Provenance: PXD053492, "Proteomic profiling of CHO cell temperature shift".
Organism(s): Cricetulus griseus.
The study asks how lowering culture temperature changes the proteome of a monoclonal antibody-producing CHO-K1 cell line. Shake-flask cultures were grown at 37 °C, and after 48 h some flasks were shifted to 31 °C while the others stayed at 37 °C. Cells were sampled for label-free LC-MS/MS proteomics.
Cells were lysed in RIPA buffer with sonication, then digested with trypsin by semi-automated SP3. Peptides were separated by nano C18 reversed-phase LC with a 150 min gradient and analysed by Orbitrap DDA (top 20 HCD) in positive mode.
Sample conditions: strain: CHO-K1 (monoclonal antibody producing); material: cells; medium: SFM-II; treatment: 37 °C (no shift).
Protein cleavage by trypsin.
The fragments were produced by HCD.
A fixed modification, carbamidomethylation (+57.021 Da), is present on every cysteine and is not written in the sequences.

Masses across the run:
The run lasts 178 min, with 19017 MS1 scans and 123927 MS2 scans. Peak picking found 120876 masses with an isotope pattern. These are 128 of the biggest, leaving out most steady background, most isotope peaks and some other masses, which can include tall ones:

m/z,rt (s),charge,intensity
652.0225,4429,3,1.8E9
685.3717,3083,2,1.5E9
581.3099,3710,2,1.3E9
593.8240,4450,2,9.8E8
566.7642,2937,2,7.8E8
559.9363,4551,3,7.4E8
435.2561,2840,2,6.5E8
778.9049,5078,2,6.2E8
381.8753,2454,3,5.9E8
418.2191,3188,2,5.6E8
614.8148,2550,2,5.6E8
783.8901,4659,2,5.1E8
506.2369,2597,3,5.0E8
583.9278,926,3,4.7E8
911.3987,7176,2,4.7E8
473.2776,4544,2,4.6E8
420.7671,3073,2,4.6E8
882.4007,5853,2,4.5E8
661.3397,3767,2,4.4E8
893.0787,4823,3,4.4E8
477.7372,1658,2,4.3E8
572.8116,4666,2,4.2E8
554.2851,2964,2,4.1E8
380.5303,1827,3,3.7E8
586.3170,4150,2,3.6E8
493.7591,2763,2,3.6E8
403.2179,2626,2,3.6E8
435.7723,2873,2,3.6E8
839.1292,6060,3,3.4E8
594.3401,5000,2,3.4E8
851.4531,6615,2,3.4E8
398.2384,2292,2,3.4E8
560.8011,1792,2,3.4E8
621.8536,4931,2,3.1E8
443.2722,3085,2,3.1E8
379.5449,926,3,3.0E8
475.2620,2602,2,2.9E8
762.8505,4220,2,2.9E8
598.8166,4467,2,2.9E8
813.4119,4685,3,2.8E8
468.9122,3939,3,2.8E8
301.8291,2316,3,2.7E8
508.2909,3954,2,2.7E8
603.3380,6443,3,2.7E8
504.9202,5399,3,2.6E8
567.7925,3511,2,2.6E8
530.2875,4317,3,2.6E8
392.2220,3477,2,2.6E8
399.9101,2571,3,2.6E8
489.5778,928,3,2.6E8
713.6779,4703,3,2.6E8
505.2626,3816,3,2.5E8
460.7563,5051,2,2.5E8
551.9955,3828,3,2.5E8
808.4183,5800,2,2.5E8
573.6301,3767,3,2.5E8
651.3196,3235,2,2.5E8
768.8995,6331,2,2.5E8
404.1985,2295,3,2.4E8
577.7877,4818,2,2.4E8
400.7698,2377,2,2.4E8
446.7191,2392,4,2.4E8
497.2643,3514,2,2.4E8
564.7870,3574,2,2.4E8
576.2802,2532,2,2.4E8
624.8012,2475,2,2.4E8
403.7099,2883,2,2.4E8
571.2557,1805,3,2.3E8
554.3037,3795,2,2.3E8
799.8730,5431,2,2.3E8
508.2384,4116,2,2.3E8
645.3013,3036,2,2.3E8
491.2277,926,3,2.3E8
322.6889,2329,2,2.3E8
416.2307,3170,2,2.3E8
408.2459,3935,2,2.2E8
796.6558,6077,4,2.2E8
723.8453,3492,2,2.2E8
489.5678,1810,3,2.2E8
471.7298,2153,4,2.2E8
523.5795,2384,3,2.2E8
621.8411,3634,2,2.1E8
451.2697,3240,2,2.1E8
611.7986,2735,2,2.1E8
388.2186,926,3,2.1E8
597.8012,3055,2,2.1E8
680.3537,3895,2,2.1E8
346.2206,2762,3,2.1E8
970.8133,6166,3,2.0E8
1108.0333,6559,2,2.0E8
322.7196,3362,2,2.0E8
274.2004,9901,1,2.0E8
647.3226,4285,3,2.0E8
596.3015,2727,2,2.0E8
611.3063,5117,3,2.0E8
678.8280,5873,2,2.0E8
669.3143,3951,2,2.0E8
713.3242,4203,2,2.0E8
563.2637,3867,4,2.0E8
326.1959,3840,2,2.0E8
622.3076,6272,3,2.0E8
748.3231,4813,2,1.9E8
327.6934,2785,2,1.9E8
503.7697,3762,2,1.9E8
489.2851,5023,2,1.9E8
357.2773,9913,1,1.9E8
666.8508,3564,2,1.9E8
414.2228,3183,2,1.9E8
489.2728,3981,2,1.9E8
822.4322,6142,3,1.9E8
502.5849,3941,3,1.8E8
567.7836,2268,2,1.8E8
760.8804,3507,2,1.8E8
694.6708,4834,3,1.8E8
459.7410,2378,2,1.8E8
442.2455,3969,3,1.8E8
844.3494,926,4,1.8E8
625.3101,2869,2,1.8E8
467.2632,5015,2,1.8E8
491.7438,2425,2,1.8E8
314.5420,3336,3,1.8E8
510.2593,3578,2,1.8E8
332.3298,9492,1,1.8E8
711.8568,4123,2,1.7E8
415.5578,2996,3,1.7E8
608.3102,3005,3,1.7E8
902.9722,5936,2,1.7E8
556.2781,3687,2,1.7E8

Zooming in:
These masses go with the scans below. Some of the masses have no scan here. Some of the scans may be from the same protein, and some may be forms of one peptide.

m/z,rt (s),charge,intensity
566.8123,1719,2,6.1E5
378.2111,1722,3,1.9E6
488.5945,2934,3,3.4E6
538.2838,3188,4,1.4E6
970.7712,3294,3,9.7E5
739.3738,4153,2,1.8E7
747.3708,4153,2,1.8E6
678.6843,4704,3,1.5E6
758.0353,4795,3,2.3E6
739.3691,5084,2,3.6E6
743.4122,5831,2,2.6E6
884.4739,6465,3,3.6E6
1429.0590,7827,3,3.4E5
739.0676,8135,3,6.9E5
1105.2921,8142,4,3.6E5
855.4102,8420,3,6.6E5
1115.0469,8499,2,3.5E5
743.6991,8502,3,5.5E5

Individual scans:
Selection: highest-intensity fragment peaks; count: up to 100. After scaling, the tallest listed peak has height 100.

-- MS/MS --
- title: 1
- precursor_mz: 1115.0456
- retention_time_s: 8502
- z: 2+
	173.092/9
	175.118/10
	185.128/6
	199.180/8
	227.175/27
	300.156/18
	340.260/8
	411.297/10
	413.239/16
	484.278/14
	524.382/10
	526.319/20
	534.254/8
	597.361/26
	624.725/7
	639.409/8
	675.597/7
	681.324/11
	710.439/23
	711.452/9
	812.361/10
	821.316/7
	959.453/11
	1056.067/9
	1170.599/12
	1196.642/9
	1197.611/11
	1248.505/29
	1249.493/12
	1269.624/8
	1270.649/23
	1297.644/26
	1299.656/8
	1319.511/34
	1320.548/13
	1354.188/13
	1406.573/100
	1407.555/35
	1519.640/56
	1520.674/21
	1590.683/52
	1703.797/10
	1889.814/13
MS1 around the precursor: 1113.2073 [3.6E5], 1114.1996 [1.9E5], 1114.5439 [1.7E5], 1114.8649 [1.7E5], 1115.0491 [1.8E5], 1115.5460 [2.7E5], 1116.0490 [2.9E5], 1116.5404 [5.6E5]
Explained peaks:
175.12: y1
534.25: y4
681.32: y5
812.36: y6
1248.51: y9
1406.57: y11
1519.64: y12
1590.68: y13
1703.80: y14
1889.81: y16
227.18: b2
340.26: b3
411.30: b4
526.32: b5
639.41: b6
710.44: b7
1270.65: b12
199.18: a2
185.13: internal IA
300.16: internal IAD
413.24: internal LIAD
Peptide: LLIADLAISACEFMFEETR [0.99]
Source protein: Long-chain specific acyl-CoA dehydrogenase, mitochondrial (Acadl, A0A061IJV6)

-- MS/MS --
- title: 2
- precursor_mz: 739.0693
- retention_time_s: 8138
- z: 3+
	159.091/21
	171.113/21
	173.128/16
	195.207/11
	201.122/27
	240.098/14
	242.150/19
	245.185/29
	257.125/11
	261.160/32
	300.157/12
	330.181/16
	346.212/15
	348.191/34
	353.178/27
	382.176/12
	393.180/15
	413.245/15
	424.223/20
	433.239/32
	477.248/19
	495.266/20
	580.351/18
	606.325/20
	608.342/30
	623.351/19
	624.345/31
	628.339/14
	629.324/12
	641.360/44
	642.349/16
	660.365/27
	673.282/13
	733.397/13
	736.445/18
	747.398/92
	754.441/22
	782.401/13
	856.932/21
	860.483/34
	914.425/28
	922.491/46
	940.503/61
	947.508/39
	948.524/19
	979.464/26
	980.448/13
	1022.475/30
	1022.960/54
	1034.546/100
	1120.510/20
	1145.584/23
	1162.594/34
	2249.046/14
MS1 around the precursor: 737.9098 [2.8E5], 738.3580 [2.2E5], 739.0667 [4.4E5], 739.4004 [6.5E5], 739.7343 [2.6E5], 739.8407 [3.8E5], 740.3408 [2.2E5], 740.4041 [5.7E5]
Explained peaks:
346.21: y3
433.24: y4
660.37: y6
747.40: y7
860.48: y8
947.51: y9
1034.55: y10
1162.59: y11
257.13: b2
641.36: b6
754.44: b7
940.50: b9
201.12: y2-17
642.35: y6-18
1145.58: y11-17
240.10: b2-17
353.18: b3-17
424.22: b4-17
623.35: b6-18
624.35: b6-17
736.45: b7-18
922.49: b9-18
733.40: parent-17^3
242.15: internal QL
Peptide: QQLASLIADLQSSISNLSQAK [0.99]
Source protein: Nuclear mitotic apparatus protein 1 (A0A8C2MUW6)

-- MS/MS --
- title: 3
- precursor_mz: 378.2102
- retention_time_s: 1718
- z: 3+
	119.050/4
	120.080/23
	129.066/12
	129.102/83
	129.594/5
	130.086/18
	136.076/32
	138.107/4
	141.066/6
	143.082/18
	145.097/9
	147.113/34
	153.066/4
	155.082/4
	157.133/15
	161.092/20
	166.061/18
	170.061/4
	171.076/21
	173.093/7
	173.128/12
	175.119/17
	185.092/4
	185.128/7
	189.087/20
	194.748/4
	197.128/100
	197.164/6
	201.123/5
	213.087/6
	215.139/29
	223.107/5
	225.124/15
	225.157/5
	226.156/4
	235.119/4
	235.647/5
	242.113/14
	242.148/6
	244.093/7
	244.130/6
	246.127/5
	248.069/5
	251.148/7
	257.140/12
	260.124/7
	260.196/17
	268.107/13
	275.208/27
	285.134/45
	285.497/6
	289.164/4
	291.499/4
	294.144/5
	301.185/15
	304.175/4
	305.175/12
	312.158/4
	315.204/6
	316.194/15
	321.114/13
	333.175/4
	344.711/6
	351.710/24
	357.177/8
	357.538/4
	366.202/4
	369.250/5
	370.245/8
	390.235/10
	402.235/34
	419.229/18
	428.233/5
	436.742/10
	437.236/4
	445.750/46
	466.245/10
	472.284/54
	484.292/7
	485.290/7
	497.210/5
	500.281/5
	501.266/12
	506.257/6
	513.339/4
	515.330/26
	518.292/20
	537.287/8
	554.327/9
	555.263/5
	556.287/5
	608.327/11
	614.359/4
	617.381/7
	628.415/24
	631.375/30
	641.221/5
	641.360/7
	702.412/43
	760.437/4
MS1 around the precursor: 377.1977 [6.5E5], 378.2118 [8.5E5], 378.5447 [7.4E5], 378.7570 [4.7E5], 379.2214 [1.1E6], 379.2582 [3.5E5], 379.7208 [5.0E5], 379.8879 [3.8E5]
Explained peaks:
147.11: y1
275.21: y2
138.11: y2^2
390.24: y3
518.29: y4
631.38: y5
316.19: y5^2
702.41: y6
351.71: y6^2
402.24: y7^2
445.75: y8^2
129.10: y1-18
130.09: y1-17
129.59: y2-17^2
500.28: y4-18
501.27: y4-17
614.36: y5-17
436.74: y8-18^2
437.24: y8-17^2
225.12: b2-18
312.16: b3-18
215.14: a2
242.11: internal STA-18
260.12: internal STA
357.18: internal LQD
Peptide: ELSTALQDKK [0.99]
Source protein: Nuclear mitotic apparatus protein 1 (A0A8C2MUW6)

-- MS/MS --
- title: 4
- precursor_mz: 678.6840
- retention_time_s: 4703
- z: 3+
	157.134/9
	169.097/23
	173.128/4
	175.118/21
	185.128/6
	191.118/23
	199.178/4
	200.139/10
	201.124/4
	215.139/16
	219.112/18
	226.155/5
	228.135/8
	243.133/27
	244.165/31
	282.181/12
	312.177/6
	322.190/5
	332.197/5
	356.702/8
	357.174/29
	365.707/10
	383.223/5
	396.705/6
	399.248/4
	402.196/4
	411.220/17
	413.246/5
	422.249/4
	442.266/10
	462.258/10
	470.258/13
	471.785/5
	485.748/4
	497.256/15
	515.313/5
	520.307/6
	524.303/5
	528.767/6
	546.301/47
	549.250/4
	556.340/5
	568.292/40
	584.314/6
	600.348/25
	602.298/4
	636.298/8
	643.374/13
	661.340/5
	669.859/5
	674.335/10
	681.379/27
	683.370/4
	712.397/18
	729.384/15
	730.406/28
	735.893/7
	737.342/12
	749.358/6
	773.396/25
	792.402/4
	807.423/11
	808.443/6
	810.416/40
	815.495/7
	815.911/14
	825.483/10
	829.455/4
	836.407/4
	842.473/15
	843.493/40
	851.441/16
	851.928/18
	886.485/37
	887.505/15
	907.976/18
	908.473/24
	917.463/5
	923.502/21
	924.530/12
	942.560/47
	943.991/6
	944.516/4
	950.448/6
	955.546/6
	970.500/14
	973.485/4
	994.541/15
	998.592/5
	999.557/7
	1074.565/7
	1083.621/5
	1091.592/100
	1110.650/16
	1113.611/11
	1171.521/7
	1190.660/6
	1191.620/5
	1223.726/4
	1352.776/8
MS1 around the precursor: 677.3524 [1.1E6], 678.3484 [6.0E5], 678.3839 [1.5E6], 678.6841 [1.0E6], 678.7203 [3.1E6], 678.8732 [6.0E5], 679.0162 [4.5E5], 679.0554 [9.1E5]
Explained peaks: no ion series assigned
Peptide: unassigned
A peptide near this m/z would explain some peaks: KISSVQSIVPALEIANAHR/3 at m/z 678.39, with y1 175.12, y2 312.18, y4 497.26, y5 568.29, b6 643.37, y6 681.38, b7 730.41, y7 810.42, b8 843.49, y8 923.50, b9 942.56, y9 994.54, y10 1091.59, b11 1110.65, y11 1190.66, b13 1352.78

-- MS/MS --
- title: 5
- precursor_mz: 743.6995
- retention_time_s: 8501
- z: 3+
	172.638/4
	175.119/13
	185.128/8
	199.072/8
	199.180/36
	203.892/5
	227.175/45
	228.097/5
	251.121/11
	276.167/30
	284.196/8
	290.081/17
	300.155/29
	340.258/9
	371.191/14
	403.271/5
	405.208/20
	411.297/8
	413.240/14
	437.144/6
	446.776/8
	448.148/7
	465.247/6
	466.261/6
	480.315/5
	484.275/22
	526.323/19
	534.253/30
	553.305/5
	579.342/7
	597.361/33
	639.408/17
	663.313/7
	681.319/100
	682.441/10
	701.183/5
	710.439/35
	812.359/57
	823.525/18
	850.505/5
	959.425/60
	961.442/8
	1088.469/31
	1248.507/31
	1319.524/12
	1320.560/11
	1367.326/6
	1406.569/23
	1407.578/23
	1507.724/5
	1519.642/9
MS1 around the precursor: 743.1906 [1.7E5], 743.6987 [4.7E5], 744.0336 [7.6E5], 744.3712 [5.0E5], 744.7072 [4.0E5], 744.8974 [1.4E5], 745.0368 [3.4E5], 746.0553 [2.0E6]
Same neutral mass as scan 1, at another charge and at about the same time. Recurring here: scan 1's b7, y1, y4, y5, y6, y9, y11 and y12.
Explained peaks:
175.12: y1
276.17: y2
405.21: y3
534.25: y4
681.32: y5
812.36: y6
959.43: y7
1088.47: y8
1248.51: y9
1319.52: y10
1406.57: y11
1519.64: y12
227.18: b2
340.26: b3
411.30: b4
526.32: b5
639.41: b6
710.44: b7
823.53: b8
663.31: y5-18
199.18: a2
185.13: internal IA
290.08: internal CE
300.16: internal IAD
371.19: internal ADLA
413.24: internal LIAD
448.15: internal SACE
1407.58: y11 M+1
Peptide: LLIADLAISACEFMFEETR [0.99]
Source protein: Long-chain specific acyl-CoA dehydrogenase, mitochondrial (Acadl, A0A061IJV6)

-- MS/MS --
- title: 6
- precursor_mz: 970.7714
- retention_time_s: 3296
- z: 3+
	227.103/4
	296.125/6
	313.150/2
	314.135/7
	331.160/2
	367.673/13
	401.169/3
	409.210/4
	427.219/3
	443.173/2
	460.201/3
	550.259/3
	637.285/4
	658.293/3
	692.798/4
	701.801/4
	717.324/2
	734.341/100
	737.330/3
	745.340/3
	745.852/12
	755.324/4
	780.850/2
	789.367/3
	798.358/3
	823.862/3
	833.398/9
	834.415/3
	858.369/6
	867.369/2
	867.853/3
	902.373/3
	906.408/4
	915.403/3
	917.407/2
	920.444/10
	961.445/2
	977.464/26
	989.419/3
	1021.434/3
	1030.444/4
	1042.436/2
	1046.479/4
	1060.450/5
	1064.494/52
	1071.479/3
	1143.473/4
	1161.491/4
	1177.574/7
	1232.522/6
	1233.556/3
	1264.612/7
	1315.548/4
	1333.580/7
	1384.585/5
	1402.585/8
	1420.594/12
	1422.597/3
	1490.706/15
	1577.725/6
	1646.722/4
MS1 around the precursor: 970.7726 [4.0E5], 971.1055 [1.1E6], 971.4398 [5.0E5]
Explained peaks:
550.26: y6
637.29: y7
734.34: y8
367.67: y8^2
833.40: y9
920.44: y10
977.46: y11
1064.49: y12
1177.57: y13
1264.61: y14
1490.71: y16
745.85: y16^2
1577.73: y17
789.37: y17^2
961.45: y21^2
460.20: b4
902.37: b8
989.42: b9
1060.45: b10
1161.49: b11
1232.52: b12
1333.58: b13
1420.59: b14
1646.72: b16
823.86: b16^2
867.37: b17^2
717.32: y8-17
1046.48: y12-18
737.33: y16-17^2
780.85: y17-17^2
443.17: b4-17
314.14: b6-17^2
755.32: b7-18
1042.44: b10-18
1143.47: b11-18
1315.55: b13-18
658.29: b13-18^2
1402.59: b14-18
701.80: b14-18^2
858.37: b17-18^2
915.40: b18-17^2
1030.44: b21-18^2
227.10: internal PE
313.15: internal DKS-18
331.16: internal DKS
401.17: internal SPSE
427.22: internal PESI
Peptide: EDKSPSEESATATSPESISGSVPSSGSSGR [0.99]
Source protein: UV excision repair protein RAD23 (H671_3g9524, A0A061IDF3)

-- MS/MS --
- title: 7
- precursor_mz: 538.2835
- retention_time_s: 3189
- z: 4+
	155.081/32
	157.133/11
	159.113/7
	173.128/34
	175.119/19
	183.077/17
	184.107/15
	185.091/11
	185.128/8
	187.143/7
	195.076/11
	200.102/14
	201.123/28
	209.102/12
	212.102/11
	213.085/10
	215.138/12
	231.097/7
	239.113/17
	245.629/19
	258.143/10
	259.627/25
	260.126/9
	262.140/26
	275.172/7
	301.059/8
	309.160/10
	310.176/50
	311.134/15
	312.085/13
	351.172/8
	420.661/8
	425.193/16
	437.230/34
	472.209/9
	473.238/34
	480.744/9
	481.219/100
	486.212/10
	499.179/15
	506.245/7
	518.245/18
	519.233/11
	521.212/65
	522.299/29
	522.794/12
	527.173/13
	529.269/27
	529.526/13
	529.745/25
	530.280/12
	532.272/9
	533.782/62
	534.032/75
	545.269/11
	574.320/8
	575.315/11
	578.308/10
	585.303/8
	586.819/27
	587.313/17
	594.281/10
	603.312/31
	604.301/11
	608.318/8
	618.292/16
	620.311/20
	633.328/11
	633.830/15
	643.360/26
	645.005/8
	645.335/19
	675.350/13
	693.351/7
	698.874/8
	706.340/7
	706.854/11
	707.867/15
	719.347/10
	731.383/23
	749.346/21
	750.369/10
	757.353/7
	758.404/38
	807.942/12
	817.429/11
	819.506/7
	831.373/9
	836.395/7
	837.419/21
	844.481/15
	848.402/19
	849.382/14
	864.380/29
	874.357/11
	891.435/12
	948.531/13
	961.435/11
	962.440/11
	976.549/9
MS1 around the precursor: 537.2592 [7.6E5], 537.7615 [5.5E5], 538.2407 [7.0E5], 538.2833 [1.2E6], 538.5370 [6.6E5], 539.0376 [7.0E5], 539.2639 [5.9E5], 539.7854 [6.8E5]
Explained peaks:
275.17: y2
532.27: y4
603.31: y5
844.48: y7
522.30: y9^2
586.82: y10^2
643.36: y11^2
707.87: y12^2
758.40: y13^2
807.94: y14^2
608.32: y16^3
200.10: b2
258.14: y2-17
585.30: y5-18
578.31: y10-17^2
698.87: y12-18^2
183.08: b2-17
311.13: b3-17
518.25: b5-18
519.23: b5-17
259.63: b5-18^2
618.29: b6-17
309.16: b6-18^2
719.35: b7-17
848.40: b8-17
480.74: b9-18^2
545.27: b10-18^2
533.78: parent-18^4
534.03: parent-17^4
Peptide: QAQAHVTELEAQLKAEQQK [0.99]
Source protein: Nuclear mitotic apparatus protein 1 (A0A8C2MUW6)

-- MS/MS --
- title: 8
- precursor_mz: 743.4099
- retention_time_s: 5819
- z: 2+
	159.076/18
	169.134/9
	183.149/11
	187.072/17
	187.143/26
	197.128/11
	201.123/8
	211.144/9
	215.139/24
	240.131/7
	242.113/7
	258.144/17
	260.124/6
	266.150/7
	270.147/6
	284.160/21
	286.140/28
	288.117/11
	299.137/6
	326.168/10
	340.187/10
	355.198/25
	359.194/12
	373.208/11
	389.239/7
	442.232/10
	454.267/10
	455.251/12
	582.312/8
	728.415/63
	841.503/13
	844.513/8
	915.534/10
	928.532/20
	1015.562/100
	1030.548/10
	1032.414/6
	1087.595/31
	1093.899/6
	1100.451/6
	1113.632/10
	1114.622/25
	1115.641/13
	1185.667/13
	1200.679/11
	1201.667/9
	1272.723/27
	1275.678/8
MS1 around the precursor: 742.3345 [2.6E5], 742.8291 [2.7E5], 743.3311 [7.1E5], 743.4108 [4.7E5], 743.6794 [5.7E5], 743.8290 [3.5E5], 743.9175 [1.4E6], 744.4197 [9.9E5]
Explained peaks:
844.51: y7
1087.60: y10
1200.68: y11
187.07: b2
286.14: b3
159.08: a2
258.14: a3
Peptide: GEVLGDALQLETLK [0.90]
Source protein: Nuclear mitotic apparatus protein 1 (A0A8C2MUW6)

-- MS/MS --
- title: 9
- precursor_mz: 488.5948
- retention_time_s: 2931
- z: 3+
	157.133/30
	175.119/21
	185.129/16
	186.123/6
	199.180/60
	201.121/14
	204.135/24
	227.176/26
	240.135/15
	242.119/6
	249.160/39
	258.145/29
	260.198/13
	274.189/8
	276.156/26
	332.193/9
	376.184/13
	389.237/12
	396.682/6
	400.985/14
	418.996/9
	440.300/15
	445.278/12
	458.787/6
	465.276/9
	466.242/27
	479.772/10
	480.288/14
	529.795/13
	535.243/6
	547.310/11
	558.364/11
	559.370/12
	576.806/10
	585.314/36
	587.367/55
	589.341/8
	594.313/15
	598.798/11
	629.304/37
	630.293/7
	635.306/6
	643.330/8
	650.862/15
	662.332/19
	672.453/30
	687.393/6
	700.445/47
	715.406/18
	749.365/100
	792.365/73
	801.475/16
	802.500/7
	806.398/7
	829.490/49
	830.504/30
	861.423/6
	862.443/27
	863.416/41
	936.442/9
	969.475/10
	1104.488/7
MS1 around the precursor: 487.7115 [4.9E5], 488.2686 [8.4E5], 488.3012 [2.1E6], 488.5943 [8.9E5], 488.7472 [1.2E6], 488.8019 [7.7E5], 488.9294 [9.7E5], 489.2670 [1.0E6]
Explained peaks:
204.14: y2
332.19: y3
445.28: y4
558.36: y5
465.28: y8^2
529.80: y9^2
594.31: y10^2
650.86: y11^2
535.24: b4
186.12: y2-18
585.31: y10-18^2
249.16: a2
Peptide: YLEEKNEILQGK [0.99]
Source protein: Nuclear mitotic apparatus protein 1 (A0A8C2MUW6)

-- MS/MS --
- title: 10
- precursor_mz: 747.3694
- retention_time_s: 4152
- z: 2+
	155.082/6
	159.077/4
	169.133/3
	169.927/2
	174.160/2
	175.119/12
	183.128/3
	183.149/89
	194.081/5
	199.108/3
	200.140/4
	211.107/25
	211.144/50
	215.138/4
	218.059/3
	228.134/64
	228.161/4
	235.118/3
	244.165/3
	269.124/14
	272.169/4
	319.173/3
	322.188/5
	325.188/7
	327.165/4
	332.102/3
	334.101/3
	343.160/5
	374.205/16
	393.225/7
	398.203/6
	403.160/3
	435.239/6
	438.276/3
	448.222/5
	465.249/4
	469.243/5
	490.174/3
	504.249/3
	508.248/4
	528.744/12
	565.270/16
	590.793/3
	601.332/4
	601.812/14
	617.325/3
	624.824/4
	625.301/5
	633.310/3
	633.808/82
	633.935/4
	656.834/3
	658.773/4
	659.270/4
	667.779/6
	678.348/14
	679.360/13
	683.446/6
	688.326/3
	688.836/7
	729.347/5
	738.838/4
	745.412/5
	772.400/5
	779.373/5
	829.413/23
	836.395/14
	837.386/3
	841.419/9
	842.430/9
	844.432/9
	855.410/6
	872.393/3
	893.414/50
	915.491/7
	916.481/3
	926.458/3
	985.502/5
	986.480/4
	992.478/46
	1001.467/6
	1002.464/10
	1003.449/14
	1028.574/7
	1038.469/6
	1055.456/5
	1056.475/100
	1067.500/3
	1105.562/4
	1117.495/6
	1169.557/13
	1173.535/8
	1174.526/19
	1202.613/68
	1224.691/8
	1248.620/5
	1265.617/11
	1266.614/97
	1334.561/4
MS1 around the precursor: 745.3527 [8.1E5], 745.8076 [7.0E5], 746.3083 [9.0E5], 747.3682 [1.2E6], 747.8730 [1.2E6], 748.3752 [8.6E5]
Explained peaks:
175.12: y1
435.24: y3
779.37: y6
836.40: y7
893.41: y8
1056.48: y9
528.74: y9^2
1169.56: y10
1266.61: y11
633.81: y11^2
228.13: b2
325.19: b3
438.28: b4
601.33: b5
772.40: y7-64
829.41: y8-64
992.48: y9-64
1038.47: y9-18
1105.56: y10-64
1202.61: y11-64
1248.62: y11-18
601.81: y11-64^2
625.30: y11-17^2
688.84: y12-18^2
211.11: b2-17
200.14: a2
159.08: internal GT
183.15: internal PI-28
211.14: internal PI
374.21: internal PIY
Peptide: VQPIYGGTNEIM[Oxidation]R [0.99]
Source protein: Long-chain specific acyl-CoA dehydrogenase, mitochondrial (Acadl, A0A061IJV6)

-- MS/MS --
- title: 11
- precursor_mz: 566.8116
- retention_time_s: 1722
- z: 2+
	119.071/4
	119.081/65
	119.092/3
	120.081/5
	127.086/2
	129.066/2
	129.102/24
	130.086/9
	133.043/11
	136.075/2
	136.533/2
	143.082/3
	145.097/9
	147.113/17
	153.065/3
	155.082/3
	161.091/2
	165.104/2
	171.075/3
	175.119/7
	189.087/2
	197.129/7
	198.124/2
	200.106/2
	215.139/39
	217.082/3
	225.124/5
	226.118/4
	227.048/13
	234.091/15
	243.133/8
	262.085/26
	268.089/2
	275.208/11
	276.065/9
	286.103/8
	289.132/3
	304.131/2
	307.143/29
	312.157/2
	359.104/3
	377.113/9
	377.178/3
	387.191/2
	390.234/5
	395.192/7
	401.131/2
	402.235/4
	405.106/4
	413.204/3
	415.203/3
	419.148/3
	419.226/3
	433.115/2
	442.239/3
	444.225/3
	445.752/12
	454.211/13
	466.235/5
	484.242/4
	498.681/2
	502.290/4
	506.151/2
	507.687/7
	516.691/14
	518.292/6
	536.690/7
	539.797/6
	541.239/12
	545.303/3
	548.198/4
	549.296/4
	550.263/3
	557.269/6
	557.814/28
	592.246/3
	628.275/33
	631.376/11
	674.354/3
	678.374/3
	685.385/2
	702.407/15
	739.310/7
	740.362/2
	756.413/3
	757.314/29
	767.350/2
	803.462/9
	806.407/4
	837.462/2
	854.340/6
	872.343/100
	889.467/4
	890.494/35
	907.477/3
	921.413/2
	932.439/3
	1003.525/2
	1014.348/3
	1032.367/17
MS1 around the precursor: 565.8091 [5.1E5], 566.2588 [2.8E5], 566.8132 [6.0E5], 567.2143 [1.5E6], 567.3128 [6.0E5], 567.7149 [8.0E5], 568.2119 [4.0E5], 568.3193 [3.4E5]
The same neutral mass as scan 3, at another charge and at about the same time. The peaks in common include scan 3's y1, y2, y3, y4, y5, y6, y7^2 and y8^2.
Explained peaks:
147.11: y1
275.21: y2
390.23: y3
518.29: y4
631.38: y5
702.41: y6
803.46: y7
402.24: y7^2
890.49: y8
445.75: y8^2
502.29: y9^2
243.13: b2
129.10: y1-18
130.09: y1-17
685.39: y6-17
225.12: b2-18
312.16: b3-18
413.20: b4-18
484.24: b5-18
215.14: a2
557.81: parent-18^2
Peptide: ELSTALQDKK [0.99]
Source protein: Nuclear mitotic apparatus protein 1 (A0A8C2MUW6)
Looks chimeric with: TCDESSFCK/2 at m/z 567.21, with b2 262.09, y2 307.14, b3 377.11, y3 454.21, b4 506.15, y4 541.24, y5 628.28, y6 757.31, y7 872.34

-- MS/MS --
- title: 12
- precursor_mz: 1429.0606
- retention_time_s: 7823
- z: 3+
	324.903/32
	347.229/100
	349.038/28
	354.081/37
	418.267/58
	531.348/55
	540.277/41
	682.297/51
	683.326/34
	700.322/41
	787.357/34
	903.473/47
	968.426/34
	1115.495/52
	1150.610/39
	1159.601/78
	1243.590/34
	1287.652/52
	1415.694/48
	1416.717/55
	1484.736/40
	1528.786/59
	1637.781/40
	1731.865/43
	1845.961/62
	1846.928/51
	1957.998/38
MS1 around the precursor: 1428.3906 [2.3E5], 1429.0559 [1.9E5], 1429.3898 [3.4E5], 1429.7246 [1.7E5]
Explained peaks:
347.23: y3
418.27: y4
531.35: y5
903.47: y8
1159.60: y10
1287.65: y11
1415.69: y12
1528.79: y13
1958.00: y17
700.32: b6
787.36: b7
682.30: b6-18
968.43: b9-18
1637.78: b16-18
Peptide: EELEQASQAQGAQLTAQVASLTALNTTLQQQQDQELASLK via the M+2 peak [0.85]; or something unlisted [0.15]
Source protein: Nuclear mitotic apparatus protein 1 (A0A8C2MUW6)

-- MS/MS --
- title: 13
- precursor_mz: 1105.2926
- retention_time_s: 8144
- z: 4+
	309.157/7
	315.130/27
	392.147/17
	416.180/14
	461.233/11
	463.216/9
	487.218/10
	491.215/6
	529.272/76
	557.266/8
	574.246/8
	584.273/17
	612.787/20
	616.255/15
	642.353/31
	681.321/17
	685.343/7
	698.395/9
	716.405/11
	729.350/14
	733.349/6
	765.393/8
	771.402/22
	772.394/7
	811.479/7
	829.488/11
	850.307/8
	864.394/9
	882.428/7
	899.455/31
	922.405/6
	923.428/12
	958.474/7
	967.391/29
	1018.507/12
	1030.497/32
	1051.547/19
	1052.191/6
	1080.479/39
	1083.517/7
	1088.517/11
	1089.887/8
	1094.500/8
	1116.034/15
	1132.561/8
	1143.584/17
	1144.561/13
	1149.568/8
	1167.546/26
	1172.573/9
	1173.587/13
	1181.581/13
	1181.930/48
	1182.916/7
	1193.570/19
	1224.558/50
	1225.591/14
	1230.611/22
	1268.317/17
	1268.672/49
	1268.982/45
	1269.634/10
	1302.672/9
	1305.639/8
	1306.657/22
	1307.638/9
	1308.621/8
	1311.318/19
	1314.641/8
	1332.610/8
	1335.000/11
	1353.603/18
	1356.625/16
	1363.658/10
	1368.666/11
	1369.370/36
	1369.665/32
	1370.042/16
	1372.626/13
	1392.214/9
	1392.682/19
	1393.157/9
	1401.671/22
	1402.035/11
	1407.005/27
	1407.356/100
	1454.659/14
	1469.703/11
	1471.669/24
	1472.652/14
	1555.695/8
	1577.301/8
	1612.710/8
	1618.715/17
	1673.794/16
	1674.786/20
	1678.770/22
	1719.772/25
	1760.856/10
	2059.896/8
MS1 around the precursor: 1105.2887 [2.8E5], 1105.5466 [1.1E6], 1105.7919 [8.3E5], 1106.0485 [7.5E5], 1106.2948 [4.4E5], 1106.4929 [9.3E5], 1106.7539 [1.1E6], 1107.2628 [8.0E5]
Explained peaks:
529.27: y4
642.35: y5
771.40: y6
899.46: y7
1030.50: y8
1143.58: y9
1306.66: y10
1469.70: y11
1673.79: y13
958.47: y15^2
1116.03: y18^2
1172.57: y19^2
1392.21: y24^2
1132.56: y29^3
1181.58: y30^3
1230.61: y31^3
1268.32: y32^3
1311.32: y33^3
1335.00: y34^3
1368.67: y35^3
1407.01: y36^3
315.13: b3
416.18: b4
487.22: b5
616.26: b6
729.35: b7
882.43: y7-17
1392.68: b26-18^2
392.15: internal FED
491.22: internal FEDV
1674.79: y13 M+1
Peptide: AQDTAELFFEDVRLPASALLGEENKGFYYLMQELPQER [0.99]
Source protein: Long-chain specific acyl-CoA dehydrogenase, mitochondrial (Acadl, A0A061IJV6)

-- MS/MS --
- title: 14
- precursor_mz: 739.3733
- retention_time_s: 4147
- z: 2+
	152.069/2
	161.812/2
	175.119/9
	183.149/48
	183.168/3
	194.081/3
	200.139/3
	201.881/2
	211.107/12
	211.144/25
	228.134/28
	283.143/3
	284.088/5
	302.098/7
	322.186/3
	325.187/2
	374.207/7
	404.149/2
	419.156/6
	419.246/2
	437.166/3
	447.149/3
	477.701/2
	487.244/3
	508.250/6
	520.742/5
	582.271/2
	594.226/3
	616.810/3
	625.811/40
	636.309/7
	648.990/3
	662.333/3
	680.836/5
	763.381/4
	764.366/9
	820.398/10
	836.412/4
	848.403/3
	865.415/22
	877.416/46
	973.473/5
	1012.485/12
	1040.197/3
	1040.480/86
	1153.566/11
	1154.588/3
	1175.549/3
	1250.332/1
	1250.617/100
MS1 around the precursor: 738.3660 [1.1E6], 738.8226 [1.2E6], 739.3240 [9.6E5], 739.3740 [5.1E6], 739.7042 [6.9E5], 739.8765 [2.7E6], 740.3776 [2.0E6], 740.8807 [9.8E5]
Against scan 10, this peptide measures about 15.99 Da lighter. Recurring here: scan 10's b2, b3 and y1. Moved by the same mass: that scan's y3 to 419.25, y6 to 763.38, y7 to 820.40, y8 to 877.42, y9 to 1040.48.
Explained peaks:
175.12: y1
419.25: y3
662.33: y5
763.38: y6
820.40: y7
877.42: y8
1040.48: y9
520.74: y9^2
1153.57: y10
1250.62: y11
625.81: y11^2
228.13: b2
325.19: b3
616.81: y11-18^2
680.84: y12-18^2
211.11: b2-17
1154.59: b11-18
200.14: a2
183.15: internal PI-28
211.14: internal PI
374.21: internal PIY
Peptide: VQPIYGGTNEIMR [0.99]
Source protein: Long-chain specific acyl-CoA dehydrogenase, mitochondrial (Acadl, A0A061IJV6)
Looks chimeric with: EGDYFTQQGEFR/2 at m/z 738.82, with b3 302.10, y2 322.19, y4 508.25, y5 636.31, y6 764.37, y7 865.42, y8 1012.49, y9 1175.55

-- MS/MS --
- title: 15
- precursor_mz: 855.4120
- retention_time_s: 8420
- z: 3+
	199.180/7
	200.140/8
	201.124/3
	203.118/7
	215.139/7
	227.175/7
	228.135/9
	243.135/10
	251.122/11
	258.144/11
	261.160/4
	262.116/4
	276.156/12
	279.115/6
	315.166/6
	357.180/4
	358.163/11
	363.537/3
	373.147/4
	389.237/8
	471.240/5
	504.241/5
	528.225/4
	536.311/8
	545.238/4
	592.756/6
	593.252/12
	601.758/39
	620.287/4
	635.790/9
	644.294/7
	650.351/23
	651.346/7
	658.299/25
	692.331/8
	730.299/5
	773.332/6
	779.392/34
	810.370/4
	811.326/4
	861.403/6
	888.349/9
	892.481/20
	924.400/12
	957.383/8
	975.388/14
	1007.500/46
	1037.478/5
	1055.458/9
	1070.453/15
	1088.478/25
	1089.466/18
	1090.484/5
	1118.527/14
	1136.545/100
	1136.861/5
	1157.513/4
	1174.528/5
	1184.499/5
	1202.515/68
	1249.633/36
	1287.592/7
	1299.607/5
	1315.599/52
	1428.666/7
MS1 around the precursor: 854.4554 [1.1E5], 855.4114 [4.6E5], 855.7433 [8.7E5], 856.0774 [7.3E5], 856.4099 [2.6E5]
Explained peaks:
276.16: y2
389.24: y3
536.31: y4
650.35: y5
779.39: y6
892.48: y7
1007.50: y8
1136.55: y9
1249.63: y10
279.12: b2
644.29: b5
773.33: b6
888.35: b7
975.39: b8
1088.48: b9
1202.52: b10
601.76: b10^2
1315.60: b11
658.30: b11^2
1428.67: b12
258.14: y2-18
1118.53: y9-18
957.38: b8-18
1070.45: b9-18
1184.50: b10-18
592.76: b10-18^2
593.25: b10-17^2
251.12: a2
1174.53: a10
199.18: internal LI-28
200.14: internal LN-28
201.12: internal SL
215.14: internal IE-28
227.18: internal LI
228.14: internal LN
243.14: internal IE
261.16: internal FL
315.17: internal SLN
358.16: internal IED
Peptide: FMLDHEDSLNLIEDLENFLEK [0.99]
Source protein: Nuclear mitotic apparatus protein 1 (A0A8C2MUW6)

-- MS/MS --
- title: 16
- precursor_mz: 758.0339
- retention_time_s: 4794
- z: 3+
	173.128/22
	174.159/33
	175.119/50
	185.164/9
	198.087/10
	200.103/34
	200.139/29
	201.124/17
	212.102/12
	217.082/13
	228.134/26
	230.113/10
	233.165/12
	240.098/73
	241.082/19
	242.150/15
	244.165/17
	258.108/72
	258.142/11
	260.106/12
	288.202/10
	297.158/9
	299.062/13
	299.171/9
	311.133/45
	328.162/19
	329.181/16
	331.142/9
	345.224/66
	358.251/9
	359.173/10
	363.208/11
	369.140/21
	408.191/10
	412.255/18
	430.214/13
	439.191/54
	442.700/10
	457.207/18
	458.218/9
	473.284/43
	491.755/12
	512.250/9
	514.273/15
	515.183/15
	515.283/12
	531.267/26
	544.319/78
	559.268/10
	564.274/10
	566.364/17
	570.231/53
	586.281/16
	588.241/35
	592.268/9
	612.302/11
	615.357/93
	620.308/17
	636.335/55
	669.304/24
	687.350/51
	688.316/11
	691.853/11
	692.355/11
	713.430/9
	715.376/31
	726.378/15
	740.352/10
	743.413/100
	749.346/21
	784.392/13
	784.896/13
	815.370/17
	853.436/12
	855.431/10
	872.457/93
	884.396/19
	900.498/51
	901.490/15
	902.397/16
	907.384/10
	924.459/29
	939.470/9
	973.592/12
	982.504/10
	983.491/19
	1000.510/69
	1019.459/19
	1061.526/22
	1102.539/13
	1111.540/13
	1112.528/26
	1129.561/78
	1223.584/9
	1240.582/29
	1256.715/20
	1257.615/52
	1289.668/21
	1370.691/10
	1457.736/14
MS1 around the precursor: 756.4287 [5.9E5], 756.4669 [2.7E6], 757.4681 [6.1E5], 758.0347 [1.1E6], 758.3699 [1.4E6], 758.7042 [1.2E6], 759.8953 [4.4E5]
Explained peaks:
175.12: y1
288.20: y2
345.22: y3
473.28: y4
544.32: y5
615.36: y6
743.41: y7
872.46: y8
1000.51: y9
1129.56: y10
1257.62: y11
1370.69: y12
1457.74: y13
258.11: b2
457.21: b4
588.24: b5
815.37: b7
902.40: b8
855.43: y8-17
982.50: y9-18
983.49: y9-17
491.76: y9-18^2
1111.54: y10-18
1112.53: y10-17
1240.58: y11-17
620.31: y11-18^2
784.39: y14-18^2
240.10: b2-18
241.08: b2-17
311.13: b3-18
439.19: b4-18
570.23: b5-18
669.30: b6-18
884.40: b8-18
230.11: a2
173.13: internal SL-28
200.10: internal QA
200.14: internal VQ-28
201.12: internal SL
228.13: internal VQ
242.15: internal LQ
260.11: internal QM
299.17: internal QGL
328.16: internal QAQ
329.18: internal QSL
331.14: internal AQM
359.17: internal QMV
430.21: internal AQMV
784.90: y14-18^2 M+1
Peptide: EQAQMVQSLQEQEQAAQGLR [0.99]
Source protein: Nuclear mitotic apparatus protein 1 (A0A8C2MUW6)

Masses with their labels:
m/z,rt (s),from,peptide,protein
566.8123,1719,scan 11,ELSTALQDKK,Nuclear mitotic apparatus protein 1 (A0A8C2MUW6)
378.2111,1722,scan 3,ELSTALQDKK,Nuclear mitotic apparatus protein 1 (A0A8C2MUW6)
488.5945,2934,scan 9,YLEEKNEILQGK,Nuclear mitotic apparatus protein 1 (A0A8C2MUW6)
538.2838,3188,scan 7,QAQAHVTELEAQLKAEQQK,Nuclear mitotic apparatus protein 1 (A0A8C2MUW6)
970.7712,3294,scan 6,EDKSPSEESATATSPESISGSVPSSGSSGR,UV excision repair protein RAD23 (A0A061IDF3)
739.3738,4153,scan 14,VQPIYGGTNEIMR,Acadl
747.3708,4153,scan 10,VQPIYGGTNEIM[Oxidation]R,Acadl
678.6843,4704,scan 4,unknown,-
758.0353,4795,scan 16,EQAQMVQSLQEQEQAAQGLR,Nuclear mitotic apparatus protein 1 (A0A8C2MUW6)
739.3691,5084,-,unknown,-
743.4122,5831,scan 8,GEVLGDALQLETLK,Nuclear mitotic apparatus protein 1 (A0A8C2MUW6)
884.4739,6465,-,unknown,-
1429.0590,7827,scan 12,EELEQASQAQGAQLTAQVASLTALNTTLQQQQDQELASLK via the M+2 peak,Nuclear mitotic apparatus protein 1 (A0A8C2MUW6)
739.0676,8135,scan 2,QQLASLIADLQSSISNLSQAK,Nuclear mitotic apparatus protein 1 (A0A8C2MUW6)
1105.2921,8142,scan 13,AQDTAELFFEDVRLPASALLGEENKGFYYLMQELPQER,Acadl
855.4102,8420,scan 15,FMLDHEDSLNLIEDLENFLEK,Nuclear mitotic apparatus protein 1 (A0A8C2MUW6)
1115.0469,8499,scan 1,LLIADLAISACEFMFEETR,Acadl
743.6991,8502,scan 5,LLIADLAISACEFMFEETR,Acadl

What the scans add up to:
- Scans 1, 5, 10, 13 and 14: 3 peptides of Long-chain specific acyl-CoA dehydrogenase, mitochondrial (Acadl, A0A061IJV6). These scans cover residues 255-311 and 407-419 of its 430 residues.
- Scans 2, 3, 7, 8, 9, 11, 12, 15 and 16: 8 peptides of Nuclear mitotic apparatus protein 1 (A0A8C2MUW6). These scans cover residues 133-153, 363-384, 404-417, 460-520, 526-545 and 663-681 of its 2110 residues.